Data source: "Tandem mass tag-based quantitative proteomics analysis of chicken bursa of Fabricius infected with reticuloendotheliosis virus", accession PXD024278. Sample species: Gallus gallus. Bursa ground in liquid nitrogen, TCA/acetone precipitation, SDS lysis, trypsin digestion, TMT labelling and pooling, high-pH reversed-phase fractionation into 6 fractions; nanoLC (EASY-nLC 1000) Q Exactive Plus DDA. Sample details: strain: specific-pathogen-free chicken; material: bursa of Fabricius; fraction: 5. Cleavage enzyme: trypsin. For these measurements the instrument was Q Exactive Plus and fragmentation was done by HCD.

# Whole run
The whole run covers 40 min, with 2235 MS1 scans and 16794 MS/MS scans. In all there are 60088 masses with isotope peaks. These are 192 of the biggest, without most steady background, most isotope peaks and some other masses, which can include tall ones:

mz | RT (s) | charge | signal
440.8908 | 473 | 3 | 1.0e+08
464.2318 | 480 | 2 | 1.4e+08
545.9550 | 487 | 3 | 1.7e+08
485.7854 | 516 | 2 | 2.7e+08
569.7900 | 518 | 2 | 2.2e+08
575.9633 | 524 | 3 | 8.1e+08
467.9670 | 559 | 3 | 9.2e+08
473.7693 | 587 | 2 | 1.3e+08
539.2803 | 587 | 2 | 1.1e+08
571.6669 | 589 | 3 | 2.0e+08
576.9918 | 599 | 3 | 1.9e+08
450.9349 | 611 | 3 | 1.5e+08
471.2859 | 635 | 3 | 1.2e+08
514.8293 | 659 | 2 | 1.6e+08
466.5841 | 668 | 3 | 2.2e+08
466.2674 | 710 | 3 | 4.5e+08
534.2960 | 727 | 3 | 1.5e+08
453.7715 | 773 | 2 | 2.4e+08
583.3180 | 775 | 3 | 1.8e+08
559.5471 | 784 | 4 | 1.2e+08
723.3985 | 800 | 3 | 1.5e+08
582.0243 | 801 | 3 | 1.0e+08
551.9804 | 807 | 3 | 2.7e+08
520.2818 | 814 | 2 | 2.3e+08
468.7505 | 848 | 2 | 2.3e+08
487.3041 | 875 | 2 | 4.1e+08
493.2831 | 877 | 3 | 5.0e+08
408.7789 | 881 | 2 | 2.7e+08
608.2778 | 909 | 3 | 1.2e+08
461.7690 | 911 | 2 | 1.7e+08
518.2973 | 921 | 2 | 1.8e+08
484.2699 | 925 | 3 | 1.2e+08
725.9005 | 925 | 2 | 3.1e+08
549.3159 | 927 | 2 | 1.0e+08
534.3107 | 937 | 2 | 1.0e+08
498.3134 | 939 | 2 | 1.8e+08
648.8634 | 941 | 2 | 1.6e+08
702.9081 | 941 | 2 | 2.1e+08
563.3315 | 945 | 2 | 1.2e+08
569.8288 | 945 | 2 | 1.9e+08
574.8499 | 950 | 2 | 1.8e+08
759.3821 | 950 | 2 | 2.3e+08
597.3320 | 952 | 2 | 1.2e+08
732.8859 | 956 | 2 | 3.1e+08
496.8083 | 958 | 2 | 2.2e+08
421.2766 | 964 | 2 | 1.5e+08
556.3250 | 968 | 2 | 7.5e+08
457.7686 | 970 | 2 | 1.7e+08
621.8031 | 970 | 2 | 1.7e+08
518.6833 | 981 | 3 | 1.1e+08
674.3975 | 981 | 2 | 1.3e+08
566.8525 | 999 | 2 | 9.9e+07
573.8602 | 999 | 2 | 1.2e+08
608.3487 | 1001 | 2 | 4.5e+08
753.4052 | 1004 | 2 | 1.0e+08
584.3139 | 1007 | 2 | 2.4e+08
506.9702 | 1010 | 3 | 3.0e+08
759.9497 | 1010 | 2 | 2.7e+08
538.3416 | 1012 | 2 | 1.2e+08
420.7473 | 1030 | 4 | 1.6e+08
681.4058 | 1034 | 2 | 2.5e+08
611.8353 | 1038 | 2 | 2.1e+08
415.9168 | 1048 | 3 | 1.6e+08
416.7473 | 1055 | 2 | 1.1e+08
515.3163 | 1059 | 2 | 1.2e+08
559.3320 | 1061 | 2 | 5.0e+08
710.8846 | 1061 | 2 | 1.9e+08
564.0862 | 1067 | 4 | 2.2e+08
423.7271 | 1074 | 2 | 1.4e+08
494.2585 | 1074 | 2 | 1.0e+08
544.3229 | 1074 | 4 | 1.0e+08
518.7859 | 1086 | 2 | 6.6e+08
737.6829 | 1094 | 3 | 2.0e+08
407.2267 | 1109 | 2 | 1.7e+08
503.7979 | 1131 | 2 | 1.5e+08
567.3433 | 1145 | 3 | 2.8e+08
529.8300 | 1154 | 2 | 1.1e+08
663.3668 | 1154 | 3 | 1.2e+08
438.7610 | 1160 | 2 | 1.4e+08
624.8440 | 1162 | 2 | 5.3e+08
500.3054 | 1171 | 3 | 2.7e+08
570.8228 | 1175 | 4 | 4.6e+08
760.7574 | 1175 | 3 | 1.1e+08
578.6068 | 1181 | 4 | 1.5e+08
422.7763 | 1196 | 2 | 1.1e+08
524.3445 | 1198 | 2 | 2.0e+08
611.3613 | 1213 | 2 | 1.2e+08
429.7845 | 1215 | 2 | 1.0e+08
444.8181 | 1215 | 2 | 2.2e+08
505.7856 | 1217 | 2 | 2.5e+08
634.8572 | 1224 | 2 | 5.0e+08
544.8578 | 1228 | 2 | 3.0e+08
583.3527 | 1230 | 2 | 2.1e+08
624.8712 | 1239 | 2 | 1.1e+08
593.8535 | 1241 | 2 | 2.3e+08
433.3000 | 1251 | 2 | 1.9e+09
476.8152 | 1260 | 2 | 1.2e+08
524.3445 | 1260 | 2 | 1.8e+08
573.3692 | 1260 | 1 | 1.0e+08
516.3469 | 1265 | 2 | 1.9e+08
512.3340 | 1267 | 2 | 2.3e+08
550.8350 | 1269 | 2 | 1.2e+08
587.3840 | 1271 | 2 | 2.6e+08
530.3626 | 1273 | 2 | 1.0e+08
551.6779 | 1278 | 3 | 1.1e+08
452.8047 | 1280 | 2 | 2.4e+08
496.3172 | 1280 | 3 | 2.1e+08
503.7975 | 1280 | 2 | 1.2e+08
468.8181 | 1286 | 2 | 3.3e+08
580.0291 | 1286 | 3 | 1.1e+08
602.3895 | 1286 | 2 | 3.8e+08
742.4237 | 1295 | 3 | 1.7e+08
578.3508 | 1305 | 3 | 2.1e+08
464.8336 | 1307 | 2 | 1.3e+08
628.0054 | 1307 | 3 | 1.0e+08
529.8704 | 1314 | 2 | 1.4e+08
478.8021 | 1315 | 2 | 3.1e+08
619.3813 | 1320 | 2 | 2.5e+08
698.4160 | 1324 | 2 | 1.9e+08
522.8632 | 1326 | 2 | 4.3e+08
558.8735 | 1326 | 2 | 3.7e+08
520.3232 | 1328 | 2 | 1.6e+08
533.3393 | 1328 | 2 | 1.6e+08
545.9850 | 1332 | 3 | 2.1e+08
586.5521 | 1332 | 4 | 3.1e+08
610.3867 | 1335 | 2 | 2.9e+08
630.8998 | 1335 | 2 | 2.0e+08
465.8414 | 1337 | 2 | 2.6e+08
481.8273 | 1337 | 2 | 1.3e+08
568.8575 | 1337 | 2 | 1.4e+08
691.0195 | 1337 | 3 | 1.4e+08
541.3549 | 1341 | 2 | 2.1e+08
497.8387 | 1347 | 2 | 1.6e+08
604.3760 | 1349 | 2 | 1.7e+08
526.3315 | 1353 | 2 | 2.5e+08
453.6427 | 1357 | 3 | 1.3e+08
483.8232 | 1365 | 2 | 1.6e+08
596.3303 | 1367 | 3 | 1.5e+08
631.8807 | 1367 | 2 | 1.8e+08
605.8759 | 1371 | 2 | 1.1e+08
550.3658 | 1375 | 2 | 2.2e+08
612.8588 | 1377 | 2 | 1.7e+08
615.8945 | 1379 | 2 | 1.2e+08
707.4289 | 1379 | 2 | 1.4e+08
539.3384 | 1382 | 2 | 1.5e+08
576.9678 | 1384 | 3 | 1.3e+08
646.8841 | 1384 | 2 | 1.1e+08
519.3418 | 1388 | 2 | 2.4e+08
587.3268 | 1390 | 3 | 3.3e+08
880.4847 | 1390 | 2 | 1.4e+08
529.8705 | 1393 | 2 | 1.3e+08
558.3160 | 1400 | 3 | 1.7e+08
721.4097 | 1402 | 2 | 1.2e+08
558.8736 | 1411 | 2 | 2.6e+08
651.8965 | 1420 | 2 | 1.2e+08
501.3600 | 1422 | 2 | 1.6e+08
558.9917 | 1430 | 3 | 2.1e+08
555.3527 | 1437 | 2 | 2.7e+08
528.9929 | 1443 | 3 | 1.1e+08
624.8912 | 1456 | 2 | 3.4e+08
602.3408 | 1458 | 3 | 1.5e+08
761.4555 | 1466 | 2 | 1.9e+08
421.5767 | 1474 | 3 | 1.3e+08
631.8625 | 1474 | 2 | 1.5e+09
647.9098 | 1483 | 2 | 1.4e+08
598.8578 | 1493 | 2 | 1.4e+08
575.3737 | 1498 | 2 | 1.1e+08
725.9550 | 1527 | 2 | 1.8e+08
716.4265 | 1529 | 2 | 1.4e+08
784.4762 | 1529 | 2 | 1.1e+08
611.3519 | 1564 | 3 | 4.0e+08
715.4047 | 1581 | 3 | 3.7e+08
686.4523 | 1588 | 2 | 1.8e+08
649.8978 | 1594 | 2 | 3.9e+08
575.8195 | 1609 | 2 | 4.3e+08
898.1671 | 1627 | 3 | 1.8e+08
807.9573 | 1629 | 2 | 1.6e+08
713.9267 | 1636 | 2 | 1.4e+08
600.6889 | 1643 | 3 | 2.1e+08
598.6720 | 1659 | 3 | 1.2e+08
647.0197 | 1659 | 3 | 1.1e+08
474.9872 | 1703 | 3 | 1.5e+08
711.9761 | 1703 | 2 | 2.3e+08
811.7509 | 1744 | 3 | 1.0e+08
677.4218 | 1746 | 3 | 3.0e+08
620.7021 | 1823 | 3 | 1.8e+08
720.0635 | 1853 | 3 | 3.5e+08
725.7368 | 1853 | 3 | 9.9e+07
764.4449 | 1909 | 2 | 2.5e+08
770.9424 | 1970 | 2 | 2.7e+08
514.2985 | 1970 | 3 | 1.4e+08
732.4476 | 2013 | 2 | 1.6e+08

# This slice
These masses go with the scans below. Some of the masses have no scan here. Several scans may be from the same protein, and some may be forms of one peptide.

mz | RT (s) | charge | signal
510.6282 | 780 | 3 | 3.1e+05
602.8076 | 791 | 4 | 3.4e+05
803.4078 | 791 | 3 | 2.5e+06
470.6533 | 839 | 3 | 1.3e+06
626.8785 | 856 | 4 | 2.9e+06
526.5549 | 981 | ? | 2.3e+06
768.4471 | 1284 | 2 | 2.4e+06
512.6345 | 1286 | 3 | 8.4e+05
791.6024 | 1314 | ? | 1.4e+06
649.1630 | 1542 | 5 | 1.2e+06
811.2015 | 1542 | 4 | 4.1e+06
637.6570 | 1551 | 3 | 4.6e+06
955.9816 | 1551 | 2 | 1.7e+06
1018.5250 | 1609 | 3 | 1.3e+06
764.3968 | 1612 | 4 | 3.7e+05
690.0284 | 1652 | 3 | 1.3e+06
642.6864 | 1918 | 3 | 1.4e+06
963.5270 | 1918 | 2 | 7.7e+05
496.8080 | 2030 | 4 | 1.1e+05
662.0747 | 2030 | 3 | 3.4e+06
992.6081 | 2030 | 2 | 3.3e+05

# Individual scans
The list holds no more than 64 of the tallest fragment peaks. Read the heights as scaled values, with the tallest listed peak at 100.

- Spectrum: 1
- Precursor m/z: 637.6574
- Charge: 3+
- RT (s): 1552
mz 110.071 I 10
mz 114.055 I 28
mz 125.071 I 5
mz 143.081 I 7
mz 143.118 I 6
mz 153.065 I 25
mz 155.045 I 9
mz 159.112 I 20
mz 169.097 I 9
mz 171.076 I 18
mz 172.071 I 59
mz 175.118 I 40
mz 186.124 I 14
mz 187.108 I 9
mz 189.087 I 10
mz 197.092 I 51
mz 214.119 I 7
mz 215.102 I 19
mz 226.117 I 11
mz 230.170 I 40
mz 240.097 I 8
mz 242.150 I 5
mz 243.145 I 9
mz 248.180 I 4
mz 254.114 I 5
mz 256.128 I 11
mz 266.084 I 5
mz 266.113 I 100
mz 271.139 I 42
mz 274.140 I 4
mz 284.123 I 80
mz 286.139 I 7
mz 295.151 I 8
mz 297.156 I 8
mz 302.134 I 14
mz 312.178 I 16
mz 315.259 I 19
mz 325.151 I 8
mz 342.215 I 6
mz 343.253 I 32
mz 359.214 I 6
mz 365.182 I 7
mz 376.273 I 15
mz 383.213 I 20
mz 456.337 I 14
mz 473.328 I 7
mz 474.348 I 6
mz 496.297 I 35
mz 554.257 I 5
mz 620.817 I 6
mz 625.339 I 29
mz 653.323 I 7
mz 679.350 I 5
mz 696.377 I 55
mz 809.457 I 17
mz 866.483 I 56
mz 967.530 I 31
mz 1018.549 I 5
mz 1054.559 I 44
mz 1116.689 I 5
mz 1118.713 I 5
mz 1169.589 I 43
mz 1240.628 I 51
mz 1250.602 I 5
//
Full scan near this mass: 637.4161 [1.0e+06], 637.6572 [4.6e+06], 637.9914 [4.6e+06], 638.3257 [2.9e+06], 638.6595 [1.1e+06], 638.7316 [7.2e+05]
Peptide matches:
#1 [+42.0106]-ATSVGNVADSTGLAELAHR - 99%
Protein: Uncharacterized protein (RCJMB04_11d15, Q5ZKF0)
Ion assignments:
110.071: imm H
114.055: b1
171.076: int TS-18
172.071: int GN
175.118: y1
186.124: int NV-28
187.108: a2
189.087: int TS
197.092: b2-18
214.119: int NV
215.102: b2
242.150: int GLA
271.139: int VGN
274.140: a3
284.123: b3-18
286.139: int VAD
295.151: y2-17
302.134: b3
312.178: y2
383.213: y3
496.297: y4
554.257: b6-18
620.817: y12^2
625.339: y5
653.323: b7-18
679.350: y6-17
696.377: y6
809.457: y7
866.483: y8
967.530: y9
1054.559: y10
1169.589: y11
1240.628: y12

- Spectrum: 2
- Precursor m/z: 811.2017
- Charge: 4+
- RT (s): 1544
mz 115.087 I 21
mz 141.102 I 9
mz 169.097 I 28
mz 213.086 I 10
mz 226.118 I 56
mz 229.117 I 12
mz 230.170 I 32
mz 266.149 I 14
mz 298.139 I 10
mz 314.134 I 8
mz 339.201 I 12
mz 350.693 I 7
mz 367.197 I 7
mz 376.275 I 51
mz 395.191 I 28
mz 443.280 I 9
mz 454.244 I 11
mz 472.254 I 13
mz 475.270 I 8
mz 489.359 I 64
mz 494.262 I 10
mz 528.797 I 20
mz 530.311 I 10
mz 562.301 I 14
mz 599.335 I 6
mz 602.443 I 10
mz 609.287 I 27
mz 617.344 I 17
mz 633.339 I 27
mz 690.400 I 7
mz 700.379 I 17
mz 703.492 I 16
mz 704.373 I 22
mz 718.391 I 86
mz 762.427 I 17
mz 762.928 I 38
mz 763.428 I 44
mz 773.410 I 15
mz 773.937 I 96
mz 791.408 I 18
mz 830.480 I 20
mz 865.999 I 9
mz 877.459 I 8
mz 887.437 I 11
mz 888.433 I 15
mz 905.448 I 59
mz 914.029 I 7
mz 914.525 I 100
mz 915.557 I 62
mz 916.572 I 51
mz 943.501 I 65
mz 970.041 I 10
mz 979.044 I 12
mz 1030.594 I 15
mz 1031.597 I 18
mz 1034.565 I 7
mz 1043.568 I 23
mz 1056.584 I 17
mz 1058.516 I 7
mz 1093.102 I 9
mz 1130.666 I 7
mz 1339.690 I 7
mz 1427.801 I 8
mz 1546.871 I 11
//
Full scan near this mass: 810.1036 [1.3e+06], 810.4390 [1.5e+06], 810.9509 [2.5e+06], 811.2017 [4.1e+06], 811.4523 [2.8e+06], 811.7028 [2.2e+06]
Peptide matches:
#1 [+229.1629]-NVSSTPQIVEEPALPTK[+229.1629]EEEDIK[+229.1629] isolated at M+1 - 99%
Protein: AT-hook containing transcription factor 1 (AHCTF1, A0A8V0Y5R2)
Ion assignments:
141.102: int PA-28
169.097: int PA
226.118: int PQ
229.117: int VE
230.170: tag ion
298.139: int EPA
339.201: int PQI
376.275: y1
443.280: b2
489.359: y2
530.311: b3
599.335: b4-18
617.344: b4
690.400: a5
700.379: b5-18
718.391: b5
773.937: y9^2
830.480: y10^2
865.999: y11^2
914.525: y12^2
943.501: b7
970.041: y13-18^2
979.044: y13^2
1034.565: y14-18^2
1043.568: y14^2
1056.584: b8
1093.102: y15^2
1546.871: y9

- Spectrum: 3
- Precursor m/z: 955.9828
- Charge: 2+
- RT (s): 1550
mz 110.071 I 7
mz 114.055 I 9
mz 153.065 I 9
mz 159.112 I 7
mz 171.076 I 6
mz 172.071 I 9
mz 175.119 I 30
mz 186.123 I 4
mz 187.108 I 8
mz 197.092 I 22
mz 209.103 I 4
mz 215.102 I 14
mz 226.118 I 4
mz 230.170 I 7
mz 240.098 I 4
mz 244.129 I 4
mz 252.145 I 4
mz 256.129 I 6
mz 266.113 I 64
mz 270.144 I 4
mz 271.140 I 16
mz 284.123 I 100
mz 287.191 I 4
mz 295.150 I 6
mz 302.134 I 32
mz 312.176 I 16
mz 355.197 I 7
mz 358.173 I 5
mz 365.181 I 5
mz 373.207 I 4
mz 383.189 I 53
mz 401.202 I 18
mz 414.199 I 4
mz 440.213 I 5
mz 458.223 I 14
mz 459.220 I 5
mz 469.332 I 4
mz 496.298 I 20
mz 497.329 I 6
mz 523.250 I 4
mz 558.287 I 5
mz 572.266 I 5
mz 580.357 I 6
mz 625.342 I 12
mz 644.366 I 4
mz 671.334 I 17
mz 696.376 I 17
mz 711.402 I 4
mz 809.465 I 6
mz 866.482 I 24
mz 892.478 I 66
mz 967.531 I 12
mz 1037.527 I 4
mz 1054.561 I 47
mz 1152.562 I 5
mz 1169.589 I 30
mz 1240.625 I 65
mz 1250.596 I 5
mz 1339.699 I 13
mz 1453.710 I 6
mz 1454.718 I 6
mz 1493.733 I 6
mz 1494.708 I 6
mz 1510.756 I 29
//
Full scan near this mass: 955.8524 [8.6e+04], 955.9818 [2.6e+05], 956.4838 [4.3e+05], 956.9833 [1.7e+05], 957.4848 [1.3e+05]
The same neutral mass as scan 1, at another charge and at about the same time. Recurring here: scan 1's y5, y6, y7, y8, y9, y10, y11 and y12.
Peptide matches:
#1 [+42.0106]-ATSVGNVADSTGLAELAHR - 99%
Protein: Uncharacterized protein (RCJMB04_11d15, Q5ZKF0)
Ion assignments:
110.071: imm H
114.055: b1
172.071: int GN
175.119: y1
187.108: a2
197.092: b2-18
209.103: int AH
215.102: b2
226.118: int SVG-18
244.129: int SVG
271.140: int VGN
284.123: b3-18
295.150: y2-17
302.134: b3
312.176: y2
358.173: int SVGN
373.207: a4
383.189: b4-18
401.202: b4
440.213: b5-18
458.223: b5
496.298: y4
572.266: b6
625.342: y5
671.334: b7
696.376: y6
809.465: y7
866.482: y8
967.531: y9
1037.527: y10-17
1054.561: y10
1152.562: y11-17
1169.589: y11
1240.625: y12
1339.699: y13
1493.733: y15-17
1510.756: y15

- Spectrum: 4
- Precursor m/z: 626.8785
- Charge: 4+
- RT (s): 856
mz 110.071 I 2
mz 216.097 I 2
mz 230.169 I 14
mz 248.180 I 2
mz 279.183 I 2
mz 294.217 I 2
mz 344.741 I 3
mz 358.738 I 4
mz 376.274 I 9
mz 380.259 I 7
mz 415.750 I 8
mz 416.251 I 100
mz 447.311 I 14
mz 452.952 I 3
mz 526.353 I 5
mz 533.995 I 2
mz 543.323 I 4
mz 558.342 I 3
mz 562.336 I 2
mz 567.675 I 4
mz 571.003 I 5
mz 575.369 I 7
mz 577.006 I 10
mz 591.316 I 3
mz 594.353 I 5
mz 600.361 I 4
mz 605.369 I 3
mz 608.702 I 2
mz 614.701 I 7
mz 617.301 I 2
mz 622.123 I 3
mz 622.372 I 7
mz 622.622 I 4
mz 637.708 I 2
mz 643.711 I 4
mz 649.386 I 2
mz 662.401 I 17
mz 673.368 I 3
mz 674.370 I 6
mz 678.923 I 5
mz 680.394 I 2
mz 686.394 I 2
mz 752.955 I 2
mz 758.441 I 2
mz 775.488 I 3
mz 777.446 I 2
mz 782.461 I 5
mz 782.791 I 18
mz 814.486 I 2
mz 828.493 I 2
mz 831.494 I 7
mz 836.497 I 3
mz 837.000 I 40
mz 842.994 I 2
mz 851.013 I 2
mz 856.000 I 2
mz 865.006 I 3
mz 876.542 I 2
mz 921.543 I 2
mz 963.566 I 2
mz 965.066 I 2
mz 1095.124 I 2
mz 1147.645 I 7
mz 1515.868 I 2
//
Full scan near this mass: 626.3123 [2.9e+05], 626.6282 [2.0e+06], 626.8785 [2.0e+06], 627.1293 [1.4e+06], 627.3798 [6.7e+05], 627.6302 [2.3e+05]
Peptide matches:
#1 [+229.1629]-K[+229.1629]EDPAK[+229.1629]PSSTISQAK[+229.1629] isolated at M+1 - 99%
Protein: Family with sequence similarity 21 member C (FAM21C, A0A8V0ZGB1)
Ion assignments:
216.097: int SQ
230.169: tag ion
294.217: b1^2
358.738: b2^2
376.274: y1
416.251: b3^2
447.311: y2
452.952: b6^3
526.353: int PAK[+229.1629]
543.323: b9^3
575.369: y3
577.006: b10^3
614.701: b11^3
622.123: parent-18^4
622.372: parent-17^4
622.622: parent-17^4 isotope
643.711: b12^3
662.401: y4
678.923: b6^2
686.394: b13^3
752.955: y10^2
775.488: y5
814.486: b9^2
828.493: y12-17^2
831.494: b3
837.000: y12^2
856.000: b10-18^2
865.006: b10^2
921.543: b11^2
963.566: y7
965.066: b12^2
1147.645: y9

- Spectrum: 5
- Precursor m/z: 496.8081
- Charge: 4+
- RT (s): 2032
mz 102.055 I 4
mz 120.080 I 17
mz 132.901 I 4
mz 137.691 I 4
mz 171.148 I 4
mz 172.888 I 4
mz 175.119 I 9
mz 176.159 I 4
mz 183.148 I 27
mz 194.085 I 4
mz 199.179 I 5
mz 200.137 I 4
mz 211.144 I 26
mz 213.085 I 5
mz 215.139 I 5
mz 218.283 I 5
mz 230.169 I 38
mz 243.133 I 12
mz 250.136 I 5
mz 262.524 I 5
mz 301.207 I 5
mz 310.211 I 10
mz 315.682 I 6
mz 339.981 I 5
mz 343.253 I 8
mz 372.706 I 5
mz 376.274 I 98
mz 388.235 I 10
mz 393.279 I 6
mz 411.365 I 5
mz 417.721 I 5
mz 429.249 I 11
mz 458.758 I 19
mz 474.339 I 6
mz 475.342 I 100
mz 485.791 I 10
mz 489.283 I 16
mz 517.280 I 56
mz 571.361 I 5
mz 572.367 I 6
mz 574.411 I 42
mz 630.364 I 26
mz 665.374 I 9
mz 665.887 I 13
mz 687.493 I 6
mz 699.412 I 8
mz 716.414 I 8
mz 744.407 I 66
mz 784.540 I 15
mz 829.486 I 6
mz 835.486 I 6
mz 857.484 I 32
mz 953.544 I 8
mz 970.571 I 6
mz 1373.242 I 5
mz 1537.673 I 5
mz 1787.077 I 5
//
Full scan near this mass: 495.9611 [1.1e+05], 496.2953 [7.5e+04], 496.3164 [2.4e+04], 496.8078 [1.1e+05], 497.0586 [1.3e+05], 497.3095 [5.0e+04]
Peptide matches:
#1 [+229.1629]-ASELNLLETPLVVK[+229.1629] - 99%
Protein: AT-hook containing transcription factor 1 (AHCTF1, A0A8V0Y5R2)
Ion assignments:
102.055: imm E
183.148: int PL-28
211.144: int PL
215.139: int EL-28
230.169: tag ion
243.133: int EL
301.207: b1
310.211: int PLV
376.274: y1
388.235: b2
475.342: y2
489.283: a3
517.280: b3
574.411: y3
630.364: b4
687.493: y4
716.414: a5
744.407: b5
784.540: y5
857.484: b6
953.544: b7-17
970.571: b7

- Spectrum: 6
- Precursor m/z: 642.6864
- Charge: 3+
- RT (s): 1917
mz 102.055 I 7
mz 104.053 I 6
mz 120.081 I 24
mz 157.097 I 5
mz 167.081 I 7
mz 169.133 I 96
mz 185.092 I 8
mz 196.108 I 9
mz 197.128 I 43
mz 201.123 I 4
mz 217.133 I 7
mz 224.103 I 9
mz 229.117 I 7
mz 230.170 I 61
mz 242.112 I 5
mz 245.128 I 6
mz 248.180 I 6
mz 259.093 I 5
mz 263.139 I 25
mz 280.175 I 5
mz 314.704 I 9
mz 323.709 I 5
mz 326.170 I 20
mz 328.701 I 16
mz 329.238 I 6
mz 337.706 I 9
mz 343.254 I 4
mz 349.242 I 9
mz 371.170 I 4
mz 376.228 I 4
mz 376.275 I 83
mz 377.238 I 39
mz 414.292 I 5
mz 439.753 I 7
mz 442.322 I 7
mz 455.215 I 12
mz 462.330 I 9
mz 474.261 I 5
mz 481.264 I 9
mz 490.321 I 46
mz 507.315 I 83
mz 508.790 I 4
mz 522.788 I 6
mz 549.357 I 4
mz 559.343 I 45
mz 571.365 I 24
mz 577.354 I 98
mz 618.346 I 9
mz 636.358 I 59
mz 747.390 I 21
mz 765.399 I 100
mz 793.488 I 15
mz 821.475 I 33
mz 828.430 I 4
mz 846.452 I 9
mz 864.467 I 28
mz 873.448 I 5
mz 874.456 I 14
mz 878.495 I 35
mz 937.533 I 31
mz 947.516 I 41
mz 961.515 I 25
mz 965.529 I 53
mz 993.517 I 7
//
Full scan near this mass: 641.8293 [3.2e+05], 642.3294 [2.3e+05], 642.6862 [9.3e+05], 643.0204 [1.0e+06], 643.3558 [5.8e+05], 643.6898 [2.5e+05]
Peptide matches:
#1 [+229.1629]-FISPFGSPVEEMK[+229.1629] - 99%
Protein: AT-hook containing transcription factor 1 (AHCTF1, A0A8V0Y5R2)
Ion assignments:
102.055: imm E
104.053: imm M
120.081: imm F
157.097: int SP-28
167.081: int SP-18
169.133: int PV-28
185.092: int SP
197.128: int PV
201.123: int IS
217.133: int PF-28
224.103: int GSP-18
229.117: int VE
230.170: tag ion
242.112: int GSP
245.128: int PF
259.093: int EE
326.170: int PVE
349.242: a1
376.275: y1
377.238: b1
455.215: int PVEE
462.330: a2
481.264: y6^2
490.321: b2
507.315: y2
549.357: a3
559.343: b3-18
577.354: b3
618.346: y3-18
636.358: y3
747.390: y4-18
765.399: y4
821.475: b5
846.452: y5-18
864.467: y5
878.495: b6
937.533: a7
947.516: b7-18
961.515: y6
965.529: b7

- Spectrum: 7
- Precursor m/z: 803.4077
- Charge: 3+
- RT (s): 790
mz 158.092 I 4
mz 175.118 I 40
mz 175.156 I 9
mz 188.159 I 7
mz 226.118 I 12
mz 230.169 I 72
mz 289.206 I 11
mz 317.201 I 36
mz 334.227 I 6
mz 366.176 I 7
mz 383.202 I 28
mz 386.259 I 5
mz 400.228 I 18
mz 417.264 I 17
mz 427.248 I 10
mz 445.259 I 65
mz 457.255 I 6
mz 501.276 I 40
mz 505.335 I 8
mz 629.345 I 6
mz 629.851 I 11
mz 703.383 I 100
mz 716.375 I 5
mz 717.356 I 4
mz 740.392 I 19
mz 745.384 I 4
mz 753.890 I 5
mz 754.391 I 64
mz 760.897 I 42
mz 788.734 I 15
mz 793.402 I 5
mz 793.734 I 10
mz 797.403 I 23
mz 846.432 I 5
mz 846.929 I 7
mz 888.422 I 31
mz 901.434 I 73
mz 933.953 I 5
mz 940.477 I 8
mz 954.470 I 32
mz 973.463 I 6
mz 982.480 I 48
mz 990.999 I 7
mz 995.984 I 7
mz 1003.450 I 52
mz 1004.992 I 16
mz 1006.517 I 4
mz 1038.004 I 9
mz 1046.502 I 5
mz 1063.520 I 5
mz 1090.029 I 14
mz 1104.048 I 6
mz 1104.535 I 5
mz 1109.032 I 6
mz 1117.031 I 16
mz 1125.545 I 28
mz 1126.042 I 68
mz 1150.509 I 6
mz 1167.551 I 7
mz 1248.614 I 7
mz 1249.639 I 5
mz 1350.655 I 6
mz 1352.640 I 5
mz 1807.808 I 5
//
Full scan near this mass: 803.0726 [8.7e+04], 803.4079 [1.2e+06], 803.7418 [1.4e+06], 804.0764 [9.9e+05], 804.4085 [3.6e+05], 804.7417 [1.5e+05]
Peptide matches:
#1 [+229.1629]-SQPSSGDDFK[+229.1629]PSSETPQR - 99%
Protein: Family with sequence similarity 21 member C (FAM21C, A0A8V0ZGB1)
Ion assignments:
158.092: y1-17
175.118: y1
226.118: int QP
230.169: tag ion
289.206: a1
317.201: b1
383.202: y3-17
400.228: y3
417.264: a2
427.248: b2-18
445.259: b2
501.276: y4
505.335: int FK[+229.1629]
629.345: b4
629.851: y9^2
703.383: y10^2
716.375: b5
717.356: y6
745.384: b10-18^2
754.391: b10^2
760.897: y11^2
797.403: parent-18^3
846.432: b12^2
846.929: y13^2
888.422: b7
901.434: y8
933.953: y15^2
954.470: b14^2
982.480: y16^2
995.984: b15-18^2
1003.450: b8
1004.992: b15^2
1046.502: y17^2
1109.032: b17-17^2
1150.509: b9

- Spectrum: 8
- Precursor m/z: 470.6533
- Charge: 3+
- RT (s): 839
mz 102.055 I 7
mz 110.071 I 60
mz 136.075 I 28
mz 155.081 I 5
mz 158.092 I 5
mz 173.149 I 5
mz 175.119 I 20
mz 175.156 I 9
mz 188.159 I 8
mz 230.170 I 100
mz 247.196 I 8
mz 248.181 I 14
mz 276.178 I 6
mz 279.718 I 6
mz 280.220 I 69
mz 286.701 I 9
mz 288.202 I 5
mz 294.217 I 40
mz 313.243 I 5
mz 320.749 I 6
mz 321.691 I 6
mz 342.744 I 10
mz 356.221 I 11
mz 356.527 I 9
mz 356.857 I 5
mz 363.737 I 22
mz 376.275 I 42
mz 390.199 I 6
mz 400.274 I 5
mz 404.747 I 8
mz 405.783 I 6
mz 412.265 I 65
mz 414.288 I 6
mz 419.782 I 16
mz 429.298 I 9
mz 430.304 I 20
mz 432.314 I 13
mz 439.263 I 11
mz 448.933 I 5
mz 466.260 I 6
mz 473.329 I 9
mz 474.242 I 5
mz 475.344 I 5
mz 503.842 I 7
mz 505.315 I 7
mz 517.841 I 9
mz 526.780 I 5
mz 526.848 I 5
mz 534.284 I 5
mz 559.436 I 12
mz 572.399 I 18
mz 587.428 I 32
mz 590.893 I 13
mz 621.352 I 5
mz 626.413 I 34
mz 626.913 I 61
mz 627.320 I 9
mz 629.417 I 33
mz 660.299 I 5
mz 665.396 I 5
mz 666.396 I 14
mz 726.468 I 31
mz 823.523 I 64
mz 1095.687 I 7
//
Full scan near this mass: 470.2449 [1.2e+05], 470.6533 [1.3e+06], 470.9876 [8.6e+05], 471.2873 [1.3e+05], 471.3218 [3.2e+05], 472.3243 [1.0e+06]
Peptide matches:
#1 [+229.1629]-K[+229.1629]PPGPVK[+229.1629] - 99%
Protein: Family with sequence similarity 21 member C (FAM21C, A0A8V0ZGB1)
Ion assignments:
230.170: tag ion
286.701: y3^2
294.217: b1^2
342.744: b2^2
363.737: y5^2
376.275: y1
412.265: y6^2
419.782: b4^2
475.344: y2
517.841: b6^2
559.436: a1
572.399: y3
587.428: b1
629.417: y4
726.468: y5
823.523: y6

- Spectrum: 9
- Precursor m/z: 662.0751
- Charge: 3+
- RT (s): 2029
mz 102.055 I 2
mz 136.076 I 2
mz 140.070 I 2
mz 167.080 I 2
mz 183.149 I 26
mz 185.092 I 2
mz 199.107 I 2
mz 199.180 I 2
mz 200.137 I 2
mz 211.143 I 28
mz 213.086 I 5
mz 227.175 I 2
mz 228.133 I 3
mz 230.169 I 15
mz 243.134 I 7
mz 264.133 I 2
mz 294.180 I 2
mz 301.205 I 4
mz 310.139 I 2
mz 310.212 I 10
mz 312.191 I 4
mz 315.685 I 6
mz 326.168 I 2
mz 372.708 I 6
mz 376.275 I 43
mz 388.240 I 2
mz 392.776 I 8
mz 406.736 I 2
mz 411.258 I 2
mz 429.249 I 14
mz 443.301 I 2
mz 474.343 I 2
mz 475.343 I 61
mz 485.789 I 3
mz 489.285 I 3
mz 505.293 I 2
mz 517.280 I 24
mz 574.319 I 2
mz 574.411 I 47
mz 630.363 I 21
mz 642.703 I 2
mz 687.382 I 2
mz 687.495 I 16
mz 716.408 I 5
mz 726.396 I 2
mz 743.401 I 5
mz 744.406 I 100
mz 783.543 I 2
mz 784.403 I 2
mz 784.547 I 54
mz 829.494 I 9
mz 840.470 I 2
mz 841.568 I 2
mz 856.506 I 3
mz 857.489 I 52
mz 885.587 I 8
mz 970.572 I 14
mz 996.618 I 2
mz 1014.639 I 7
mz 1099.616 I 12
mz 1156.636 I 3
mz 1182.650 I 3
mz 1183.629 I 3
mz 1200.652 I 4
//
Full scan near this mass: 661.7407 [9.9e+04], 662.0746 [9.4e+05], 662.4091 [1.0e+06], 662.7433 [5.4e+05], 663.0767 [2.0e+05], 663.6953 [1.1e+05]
Same neutral mass as scan 5, at another charge and at about the same time. Recurring here: that scan's b5, b6, b7, y1, y2, y3, y4 and y5.
Peptide matches:
#1 [+229.1629]-ASELNLLETPLVVK[+229.1629] - 99%
Protein: AT-hook containing transcription factor 1 (AHCTF1, A0A8V0Y5R2)
Ion assignments:
102.055: imm E
183.149: int PL-28
199.107: int TP
199.180: int LL-28
200.137: int LN-28
211.143: int PL
227.175: int LL
228.133: int LN
230.169: tag ion
243.134: int EL
294.180: int TPL-18
301.205: b1
310.212: int PLV
312.191: int TPL
376.275: y1
388.240: b2
392.776: y5^2
411.258: int TPLV
443.301: y6^2
475.343: y2
489.285: a3
517.280: b3
574.411: y3
630.363: b4
687.495: y4
716.408: a5
726.396: b5-18
744.406: b5
784.547: y5
829.494: a6
840.470: b6-17
857.489: b6
885.587: y6
970.572: b7
996.618: y7-18
1014.639: y7
1099.616: b8
1182.650: b9-18
1183.629: b9-17

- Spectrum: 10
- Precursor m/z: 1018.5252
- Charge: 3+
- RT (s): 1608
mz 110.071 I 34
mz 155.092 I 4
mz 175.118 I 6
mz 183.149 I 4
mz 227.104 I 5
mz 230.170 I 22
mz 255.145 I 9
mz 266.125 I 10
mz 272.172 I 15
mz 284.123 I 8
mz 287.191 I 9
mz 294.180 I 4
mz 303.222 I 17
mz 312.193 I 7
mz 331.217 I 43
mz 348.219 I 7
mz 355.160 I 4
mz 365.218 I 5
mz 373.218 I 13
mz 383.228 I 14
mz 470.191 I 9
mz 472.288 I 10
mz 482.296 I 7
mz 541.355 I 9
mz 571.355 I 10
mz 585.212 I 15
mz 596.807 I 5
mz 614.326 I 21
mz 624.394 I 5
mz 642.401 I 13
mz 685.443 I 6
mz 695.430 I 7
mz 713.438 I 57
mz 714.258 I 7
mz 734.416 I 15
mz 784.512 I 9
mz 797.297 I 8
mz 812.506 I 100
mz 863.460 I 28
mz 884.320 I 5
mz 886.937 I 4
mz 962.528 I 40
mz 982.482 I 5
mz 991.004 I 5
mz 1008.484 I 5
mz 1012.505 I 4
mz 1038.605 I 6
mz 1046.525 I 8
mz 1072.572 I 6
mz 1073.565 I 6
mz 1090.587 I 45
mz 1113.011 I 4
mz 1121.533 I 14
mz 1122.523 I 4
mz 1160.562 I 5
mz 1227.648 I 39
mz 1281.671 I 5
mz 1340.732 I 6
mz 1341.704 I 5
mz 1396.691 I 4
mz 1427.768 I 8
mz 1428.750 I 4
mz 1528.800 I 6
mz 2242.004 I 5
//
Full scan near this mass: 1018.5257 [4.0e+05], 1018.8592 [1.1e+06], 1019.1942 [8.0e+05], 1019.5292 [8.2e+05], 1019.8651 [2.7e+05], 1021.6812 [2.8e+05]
Peptide matches:
#1 [+229.1629]-TPLTAVPEGADDETSIHQVEYVVTPR - 99%
Protein: AT-hook containing transcription factor 1 (AHCTF1, A0A8V0Y5R2)
Ion assignments:
110.071: imm H
175.118: y1
227.104: int PE
230.170: tag ion
255.145: y2-17
266.125: int HQ
272.172: y2
284.123: int PEG
294.180: int PLT-18
303.222: a1
312.193: int PLT
331.217: b1
355.160: int PEGA
373.218: y3
383.228: int PLTA
472.288: y4
482.296: int PLTAV
541.355: b3
571.355: y5
585.212: int PEGADD
614.326: y10^2
624.394: b4-18
642.401: b4
685.443: a5
695.430: b5-18
713.438: b5
734.416: y6
784.512: a6
812.506: b6
863.460: y7
886.937: y15^2
962.528: y8
982.482: b17^2
1008.484: y18^2
1012.505: parent-18^3
1038.605: b8
1046.525: b18^2
1072.572: y9-18
1073.565: y9-17
1090.587: y9
1113.011: y20-17^2
1121.533: y20^2
1160.562: b20^2
1227.648: y10
1281.671: b11
1340.732: y11
1427.768: y12
1528.800: y13

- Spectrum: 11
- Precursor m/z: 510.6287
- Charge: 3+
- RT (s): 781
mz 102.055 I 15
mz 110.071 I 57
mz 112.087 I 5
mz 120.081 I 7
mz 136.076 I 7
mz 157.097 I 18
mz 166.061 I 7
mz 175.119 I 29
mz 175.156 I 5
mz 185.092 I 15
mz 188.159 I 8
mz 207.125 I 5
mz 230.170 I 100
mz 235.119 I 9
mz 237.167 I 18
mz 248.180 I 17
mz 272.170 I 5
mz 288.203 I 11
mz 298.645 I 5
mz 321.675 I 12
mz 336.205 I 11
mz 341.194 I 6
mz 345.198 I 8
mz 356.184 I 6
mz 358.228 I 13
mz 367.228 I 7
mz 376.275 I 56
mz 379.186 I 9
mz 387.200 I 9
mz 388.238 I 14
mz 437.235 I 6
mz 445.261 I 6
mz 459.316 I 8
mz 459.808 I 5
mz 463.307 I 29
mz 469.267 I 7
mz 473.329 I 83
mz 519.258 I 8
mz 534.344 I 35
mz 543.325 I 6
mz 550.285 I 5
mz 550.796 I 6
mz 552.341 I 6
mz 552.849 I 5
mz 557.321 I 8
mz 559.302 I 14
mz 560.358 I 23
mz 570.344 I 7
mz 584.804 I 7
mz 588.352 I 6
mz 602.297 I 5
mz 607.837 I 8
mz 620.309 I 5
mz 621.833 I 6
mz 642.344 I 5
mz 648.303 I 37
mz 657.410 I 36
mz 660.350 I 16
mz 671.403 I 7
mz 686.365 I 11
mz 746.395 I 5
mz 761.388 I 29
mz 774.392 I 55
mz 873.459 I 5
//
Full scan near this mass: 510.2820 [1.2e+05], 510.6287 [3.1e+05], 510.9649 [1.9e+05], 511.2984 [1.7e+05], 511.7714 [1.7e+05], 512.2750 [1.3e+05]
Peptide matches:
#1 [+229.1629]-QSNTNVPSPK[+229.1629] - 99%
Protein: Fibronectin type III domain containing 1 (FNDC1, A0A8V0XR23)
Ion assignments:
230.170: tag ion
237.167: y2^2
272.170: y3-17^2
358.228: b1
376.275: y1
445.261: b2
473.329: y2
559.302: b3
560.358: y3
642.344: b4-18
657.410: y4
660.350: b4
746.395: a5
774.392: b5
873.459: b6
Apparently also in the isolation window: [+229.1629]-DSSELPHASK[+229.1629], 3+, precursor 510.28. Ions: y2 463.307, b3 519.258, y3 534.344, b4 648.303, y4 671.403, b5 761.388

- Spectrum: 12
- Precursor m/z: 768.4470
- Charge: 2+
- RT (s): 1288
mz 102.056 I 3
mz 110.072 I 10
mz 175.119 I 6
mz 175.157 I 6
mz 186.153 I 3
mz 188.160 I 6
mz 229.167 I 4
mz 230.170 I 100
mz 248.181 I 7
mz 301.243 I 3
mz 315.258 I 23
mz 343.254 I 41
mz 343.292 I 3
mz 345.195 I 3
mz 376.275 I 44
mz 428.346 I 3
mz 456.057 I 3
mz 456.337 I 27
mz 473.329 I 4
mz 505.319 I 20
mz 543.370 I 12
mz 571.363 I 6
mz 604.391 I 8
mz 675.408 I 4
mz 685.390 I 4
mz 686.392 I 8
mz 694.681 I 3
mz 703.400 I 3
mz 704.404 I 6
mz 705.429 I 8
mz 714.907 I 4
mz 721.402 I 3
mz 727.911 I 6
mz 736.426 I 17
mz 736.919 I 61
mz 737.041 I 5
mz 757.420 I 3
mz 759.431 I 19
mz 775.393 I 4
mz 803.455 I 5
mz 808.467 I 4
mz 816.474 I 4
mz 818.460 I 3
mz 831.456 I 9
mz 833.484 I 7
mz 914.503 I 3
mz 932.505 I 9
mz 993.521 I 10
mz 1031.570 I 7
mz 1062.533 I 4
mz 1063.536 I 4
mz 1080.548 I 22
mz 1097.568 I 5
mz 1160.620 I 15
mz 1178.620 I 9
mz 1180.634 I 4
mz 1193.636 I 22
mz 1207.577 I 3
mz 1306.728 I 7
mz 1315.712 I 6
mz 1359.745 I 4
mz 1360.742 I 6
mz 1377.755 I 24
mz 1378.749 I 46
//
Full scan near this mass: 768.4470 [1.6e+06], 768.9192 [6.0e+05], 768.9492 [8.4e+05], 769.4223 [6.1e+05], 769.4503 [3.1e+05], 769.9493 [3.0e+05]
Peptide matches:
#1 [+229.1629]-LLSC[+57.0215]QTVEK[+229.1629] - 99%
Protein: AT-hook containing transcription factor 1 (AHCTF1, A0A8V0Y5R2)
Ion assignments:
102.056: imm E
230.170: tag ion
315.258: a1
343.254: b1
376.275: y1
428.346: a2
456.337: b2
505.319: y2
543.370: b3
604.391: y3
675.408: a4
685.390: b4-18
703.400: b4
705.429: y4
759.431: parent-18^2
816.474: y5-17
831.456: b5
833.484: y5
914.503: b6-18
932.505: b6
993.521: y6
1031.570: b7
1062.533: y7-18
1063.536: y7-17
1080.548: y7
1160.620: b8
1193.636: y8

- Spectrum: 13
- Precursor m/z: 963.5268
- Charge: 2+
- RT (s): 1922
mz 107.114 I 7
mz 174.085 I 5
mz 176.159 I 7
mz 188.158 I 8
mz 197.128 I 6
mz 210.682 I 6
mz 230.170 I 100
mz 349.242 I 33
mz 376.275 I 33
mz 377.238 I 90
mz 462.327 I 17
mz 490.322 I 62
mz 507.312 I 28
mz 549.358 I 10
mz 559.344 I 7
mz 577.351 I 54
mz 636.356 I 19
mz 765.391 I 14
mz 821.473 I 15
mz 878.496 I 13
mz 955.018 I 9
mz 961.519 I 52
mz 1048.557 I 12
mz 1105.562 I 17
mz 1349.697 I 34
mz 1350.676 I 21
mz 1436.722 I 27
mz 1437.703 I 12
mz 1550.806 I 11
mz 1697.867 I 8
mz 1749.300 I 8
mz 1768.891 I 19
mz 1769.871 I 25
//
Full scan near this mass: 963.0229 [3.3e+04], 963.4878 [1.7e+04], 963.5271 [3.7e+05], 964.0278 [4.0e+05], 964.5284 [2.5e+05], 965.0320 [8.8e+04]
Same neutral mass as scan 6, in a different charge state and at about the same time. Recurring here: that scan's b3, b5, b6, y1, y2, y3, y4 and y6.
Peptide matches:
#1 [+229.1629]-FISPFGSPVEEMK[+229.1629] - 99%
Protein: AT-hook containing transcription factor 1 (AHCTF1, A0A8V0Y5R2)
Ion assignments:
197.128: int PV
230.170: tag ion
349.242: a1
376.275: y1
377.238: b1
462.327: a2
490.322: b2
507.312: y2
549.358: a3
559.344: b3-18
577.351: b3
636.356: y3
765.391: y4
821.473: b5
878.496: b6
955.018: parent-17^2
961.519: y6
1048.557: y7
1105.562: y8
1349.697: y10
1436.722: y11

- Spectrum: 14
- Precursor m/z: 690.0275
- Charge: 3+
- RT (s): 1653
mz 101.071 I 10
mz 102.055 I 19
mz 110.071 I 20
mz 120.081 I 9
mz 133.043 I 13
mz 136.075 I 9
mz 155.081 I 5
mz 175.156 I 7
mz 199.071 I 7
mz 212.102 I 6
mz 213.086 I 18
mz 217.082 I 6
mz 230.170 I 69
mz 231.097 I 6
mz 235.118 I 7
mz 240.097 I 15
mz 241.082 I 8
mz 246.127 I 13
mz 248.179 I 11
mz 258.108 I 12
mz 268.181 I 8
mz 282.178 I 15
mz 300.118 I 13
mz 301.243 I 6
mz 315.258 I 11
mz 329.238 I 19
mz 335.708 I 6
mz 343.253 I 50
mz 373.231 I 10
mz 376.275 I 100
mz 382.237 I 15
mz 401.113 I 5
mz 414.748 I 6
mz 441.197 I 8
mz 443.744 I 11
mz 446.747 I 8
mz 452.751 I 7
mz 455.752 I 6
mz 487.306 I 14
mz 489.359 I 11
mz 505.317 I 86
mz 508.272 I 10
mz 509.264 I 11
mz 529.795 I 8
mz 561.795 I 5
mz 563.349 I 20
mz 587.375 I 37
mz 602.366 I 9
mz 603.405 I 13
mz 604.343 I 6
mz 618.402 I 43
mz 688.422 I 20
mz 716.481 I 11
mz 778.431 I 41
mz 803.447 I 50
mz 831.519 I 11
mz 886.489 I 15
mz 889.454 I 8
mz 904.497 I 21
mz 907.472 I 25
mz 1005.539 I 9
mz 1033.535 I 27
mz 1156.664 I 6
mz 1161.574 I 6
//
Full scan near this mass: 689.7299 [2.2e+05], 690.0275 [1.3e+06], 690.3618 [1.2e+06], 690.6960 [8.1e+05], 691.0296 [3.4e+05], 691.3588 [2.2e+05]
Peptide matches:
#1 [+229.1629]-LPFTDTEQEC[+57.0215]LEK[+229.1629] - 99%
Protein: AT-hook containing transcription factor 1 (AHCTF1, A0A8V0Y5R2)
Ion assignments:
101.071: imm Q
102.055: imm E
120.081: imm F
133.043: imm C(cam)
199.071: int TD-18
213.086: int TE-18
217.082: int TD
230.170: tag ion
231.097: int TE
240.097: int EQ-18
258.108: int EQ
315.258: a1
343.253: b1
376.275: y1
487.306: y2-18
505.317: y2
509.264: y6-18^2
587.375: b3
618.402: y3
688.422: b4
778.431: y4
803.447: b5
886.489: b6-18
904.497: b6
907.472: y5
1005.539: a7
1033.535: b7

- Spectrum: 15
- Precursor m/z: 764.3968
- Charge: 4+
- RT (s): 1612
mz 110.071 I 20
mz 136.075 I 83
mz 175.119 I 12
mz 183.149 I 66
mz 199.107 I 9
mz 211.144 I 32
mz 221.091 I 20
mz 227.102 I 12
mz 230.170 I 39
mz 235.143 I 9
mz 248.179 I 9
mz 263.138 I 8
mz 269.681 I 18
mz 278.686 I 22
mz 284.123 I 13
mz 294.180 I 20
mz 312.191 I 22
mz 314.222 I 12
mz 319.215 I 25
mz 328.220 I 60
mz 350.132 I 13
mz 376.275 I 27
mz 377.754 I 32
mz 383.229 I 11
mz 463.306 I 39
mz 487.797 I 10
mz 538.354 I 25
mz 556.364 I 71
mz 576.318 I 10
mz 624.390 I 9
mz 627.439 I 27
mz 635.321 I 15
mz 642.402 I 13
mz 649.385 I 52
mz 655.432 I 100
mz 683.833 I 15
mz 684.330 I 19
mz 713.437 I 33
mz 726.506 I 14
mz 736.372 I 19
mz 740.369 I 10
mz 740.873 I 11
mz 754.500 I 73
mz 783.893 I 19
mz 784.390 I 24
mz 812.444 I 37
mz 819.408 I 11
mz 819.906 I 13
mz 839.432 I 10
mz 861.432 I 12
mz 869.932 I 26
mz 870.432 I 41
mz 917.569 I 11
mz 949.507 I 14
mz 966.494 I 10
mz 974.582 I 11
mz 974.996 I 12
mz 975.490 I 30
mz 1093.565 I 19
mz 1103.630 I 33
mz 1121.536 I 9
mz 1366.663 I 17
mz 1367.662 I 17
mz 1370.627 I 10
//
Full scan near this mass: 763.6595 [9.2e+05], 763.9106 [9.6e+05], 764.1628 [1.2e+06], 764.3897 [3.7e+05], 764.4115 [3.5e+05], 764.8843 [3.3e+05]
Peptide matches:
#1 [+229.1629]-TPLTAVPEGADDETSIHQVEYVVTPR isolated at M+1 - 45%
Protein: AT-hook containing transcription factor 1 (AHCTF1, A0A8V0Y5R2), if the peptide is right
Ion assignments:
110.071: imm H
136.075: imm Y
175.119: y1
230.170: tag ion
624.390: b4-18
642.402: b4
713.437: b5
1121.536: y20^2

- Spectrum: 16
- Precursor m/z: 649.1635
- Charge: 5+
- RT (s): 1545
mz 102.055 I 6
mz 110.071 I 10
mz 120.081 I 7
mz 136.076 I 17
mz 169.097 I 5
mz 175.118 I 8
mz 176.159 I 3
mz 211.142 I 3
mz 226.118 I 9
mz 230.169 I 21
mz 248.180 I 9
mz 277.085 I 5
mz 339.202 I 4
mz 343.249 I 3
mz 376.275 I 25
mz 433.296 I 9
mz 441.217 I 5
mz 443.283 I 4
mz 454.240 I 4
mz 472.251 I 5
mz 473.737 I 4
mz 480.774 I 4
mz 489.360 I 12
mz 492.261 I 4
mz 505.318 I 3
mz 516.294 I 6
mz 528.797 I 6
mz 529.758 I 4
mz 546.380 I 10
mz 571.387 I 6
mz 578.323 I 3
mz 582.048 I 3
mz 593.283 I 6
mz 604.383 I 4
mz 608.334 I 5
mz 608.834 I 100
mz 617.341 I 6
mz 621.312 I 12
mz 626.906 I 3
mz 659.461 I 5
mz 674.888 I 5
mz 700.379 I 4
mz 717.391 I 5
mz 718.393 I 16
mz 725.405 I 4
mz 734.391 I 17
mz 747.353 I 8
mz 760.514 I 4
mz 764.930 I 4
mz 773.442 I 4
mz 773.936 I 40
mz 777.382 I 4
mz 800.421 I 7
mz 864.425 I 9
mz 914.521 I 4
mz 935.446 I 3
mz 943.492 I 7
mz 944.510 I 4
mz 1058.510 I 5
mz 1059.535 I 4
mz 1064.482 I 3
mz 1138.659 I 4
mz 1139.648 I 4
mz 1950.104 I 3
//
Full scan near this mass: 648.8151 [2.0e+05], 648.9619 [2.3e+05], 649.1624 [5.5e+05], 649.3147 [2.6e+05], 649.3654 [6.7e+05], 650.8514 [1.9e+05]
Peptide matches:
#1 [+229.1629]-NVSSTPQIVEEPALPTK[+229.1629]EEEDIK[+229.1629] isolated at M+1 - 99%
Protein: AT-hook containing transcription factor 1 (AHCTF1, A0A8V0Y5R2)
Ion assignments:
102.055: imm E
230.169: tag ion
339.202: int PQI
376.275: y1
443.283: b2
489.360: y2
516.294: y9^3
604.383: y3
617.341: b4
674.888: y7^2
700.379: b5-18
717.391: int TK[+229.1629]EE
718.393: b5
725.405: y8^2
764.930: y9-18^2
773.936: y9^2
914.521: y12^2
943.492: b7

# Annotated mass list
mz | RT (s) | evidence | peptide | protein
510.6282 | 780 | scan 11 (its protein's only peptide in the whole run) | [+229.1629]-QSNTNVPSPK[+229.1629] | FNDC1 (rests on one peptide)
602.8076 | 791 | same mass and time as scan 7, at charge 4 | [+229.1629]-SQPSSGDDFK[+229.1629]PSSETPQR | FAM21C
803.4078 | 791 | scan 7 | [+229.1629]-SQPSSGDDFK[+229.1629]PSSETPQR | FAM21C
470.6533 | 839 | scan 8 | [+229.1629]-K[+229.1629]PPGPVK[+229.1629] | FAM21C
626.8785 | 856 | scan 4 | [+229.1629]-K[+229.1629]EDPAK[+229.1629]PSSTISQAK[+229.1629] isolated at M+1 | FAM21C
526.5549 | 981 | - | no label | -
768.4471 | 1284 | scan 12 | [+229.1629]-LLSC[+57.0215]QTVEK[+229.1629] | AHCTF1
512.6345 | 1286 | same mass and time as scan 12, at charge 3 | [+229.1629]-LLSC[+57.0215]QTVEK[+229.1629] | AHCTF1
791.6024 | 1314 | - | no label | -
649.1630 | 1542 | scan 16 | [+229.1629]-NVSSTPQIVEEPALPTK[+229.1629]EEEDIK[+229.1629] isolated at M+1 | AHCTF1
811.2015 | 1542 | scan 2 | [+229.1629]-NVSSTPQIVEEPALPTK[+229.1629]EEEDIK[+229.1629] isolated at M+1 | AHCTF1
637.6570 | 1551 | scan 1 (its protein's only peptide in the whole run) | [+42.0106]-ATSVGNVADSTGLAELAHR | Uncharacterized protein (Q5ZKF0) (rests on one peptide)
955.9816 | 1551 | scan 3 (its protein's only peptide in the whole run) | [+42.0106]-ATSVGNVADSTGLAELAHR | Uncharacterized protein (Q5ZKF0) (rests on one peptide)
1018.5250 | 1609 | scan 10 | [+229.1629]-TPLTAVPEGADDETSIHQVEYVVTPR | AHCTF1
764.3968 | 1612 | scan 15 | [+229.1629]-TPLTAVPEGADDETSIHQVEYVVTPR isolated at M+1 (only a guess) | AHCTF1, if the peptide is right
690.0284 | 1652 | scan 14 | [+229.1629]-LPFTDTEQEC[+57.0215]LEK[+229.1629] | AHCTF1
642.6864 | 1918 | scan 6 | [+229.1629]-FISPFGSPVEEMK[+229.1629] | AHCTF1
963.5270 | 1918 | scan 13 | [+229.1629]-FISPFGSPVEEMK[+229.1629] | AHCTF1
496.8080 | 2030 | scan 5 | [+229.1629]-ASELNLLETPLVVK[+229.1629] | AHCTF1
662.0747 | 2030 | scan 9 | [+229.1629]-ASELNLLETPLVVK[+229.1629] | AHCTF1
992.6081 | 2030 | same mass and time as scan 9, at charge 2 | [+229.1629]-ASELNLLETPLVVK[+229.1629] | AHCTF1

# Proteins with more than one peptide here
- Scans 2, 5, 6, 9, 10, 12, 13, 14 and 16: 6 peptides of AT-hook containing transcription factor 1 (AHCTF1, A0A8V0Y5R2). These scans cover residues 351-359, 928-940, 1167-1180, 1707-1732, 2167-2189 and 2231-2243 of its 2277 residues. Scan 15 may belong here too.
- Scans 4, 7 and 8: 3 peptides of Family with sequence similarity 21 member C (FAM21C, A0A8V0ZGB1). These scans cover residues 475-481, 525-542 and 647-661 of its 1344 residues.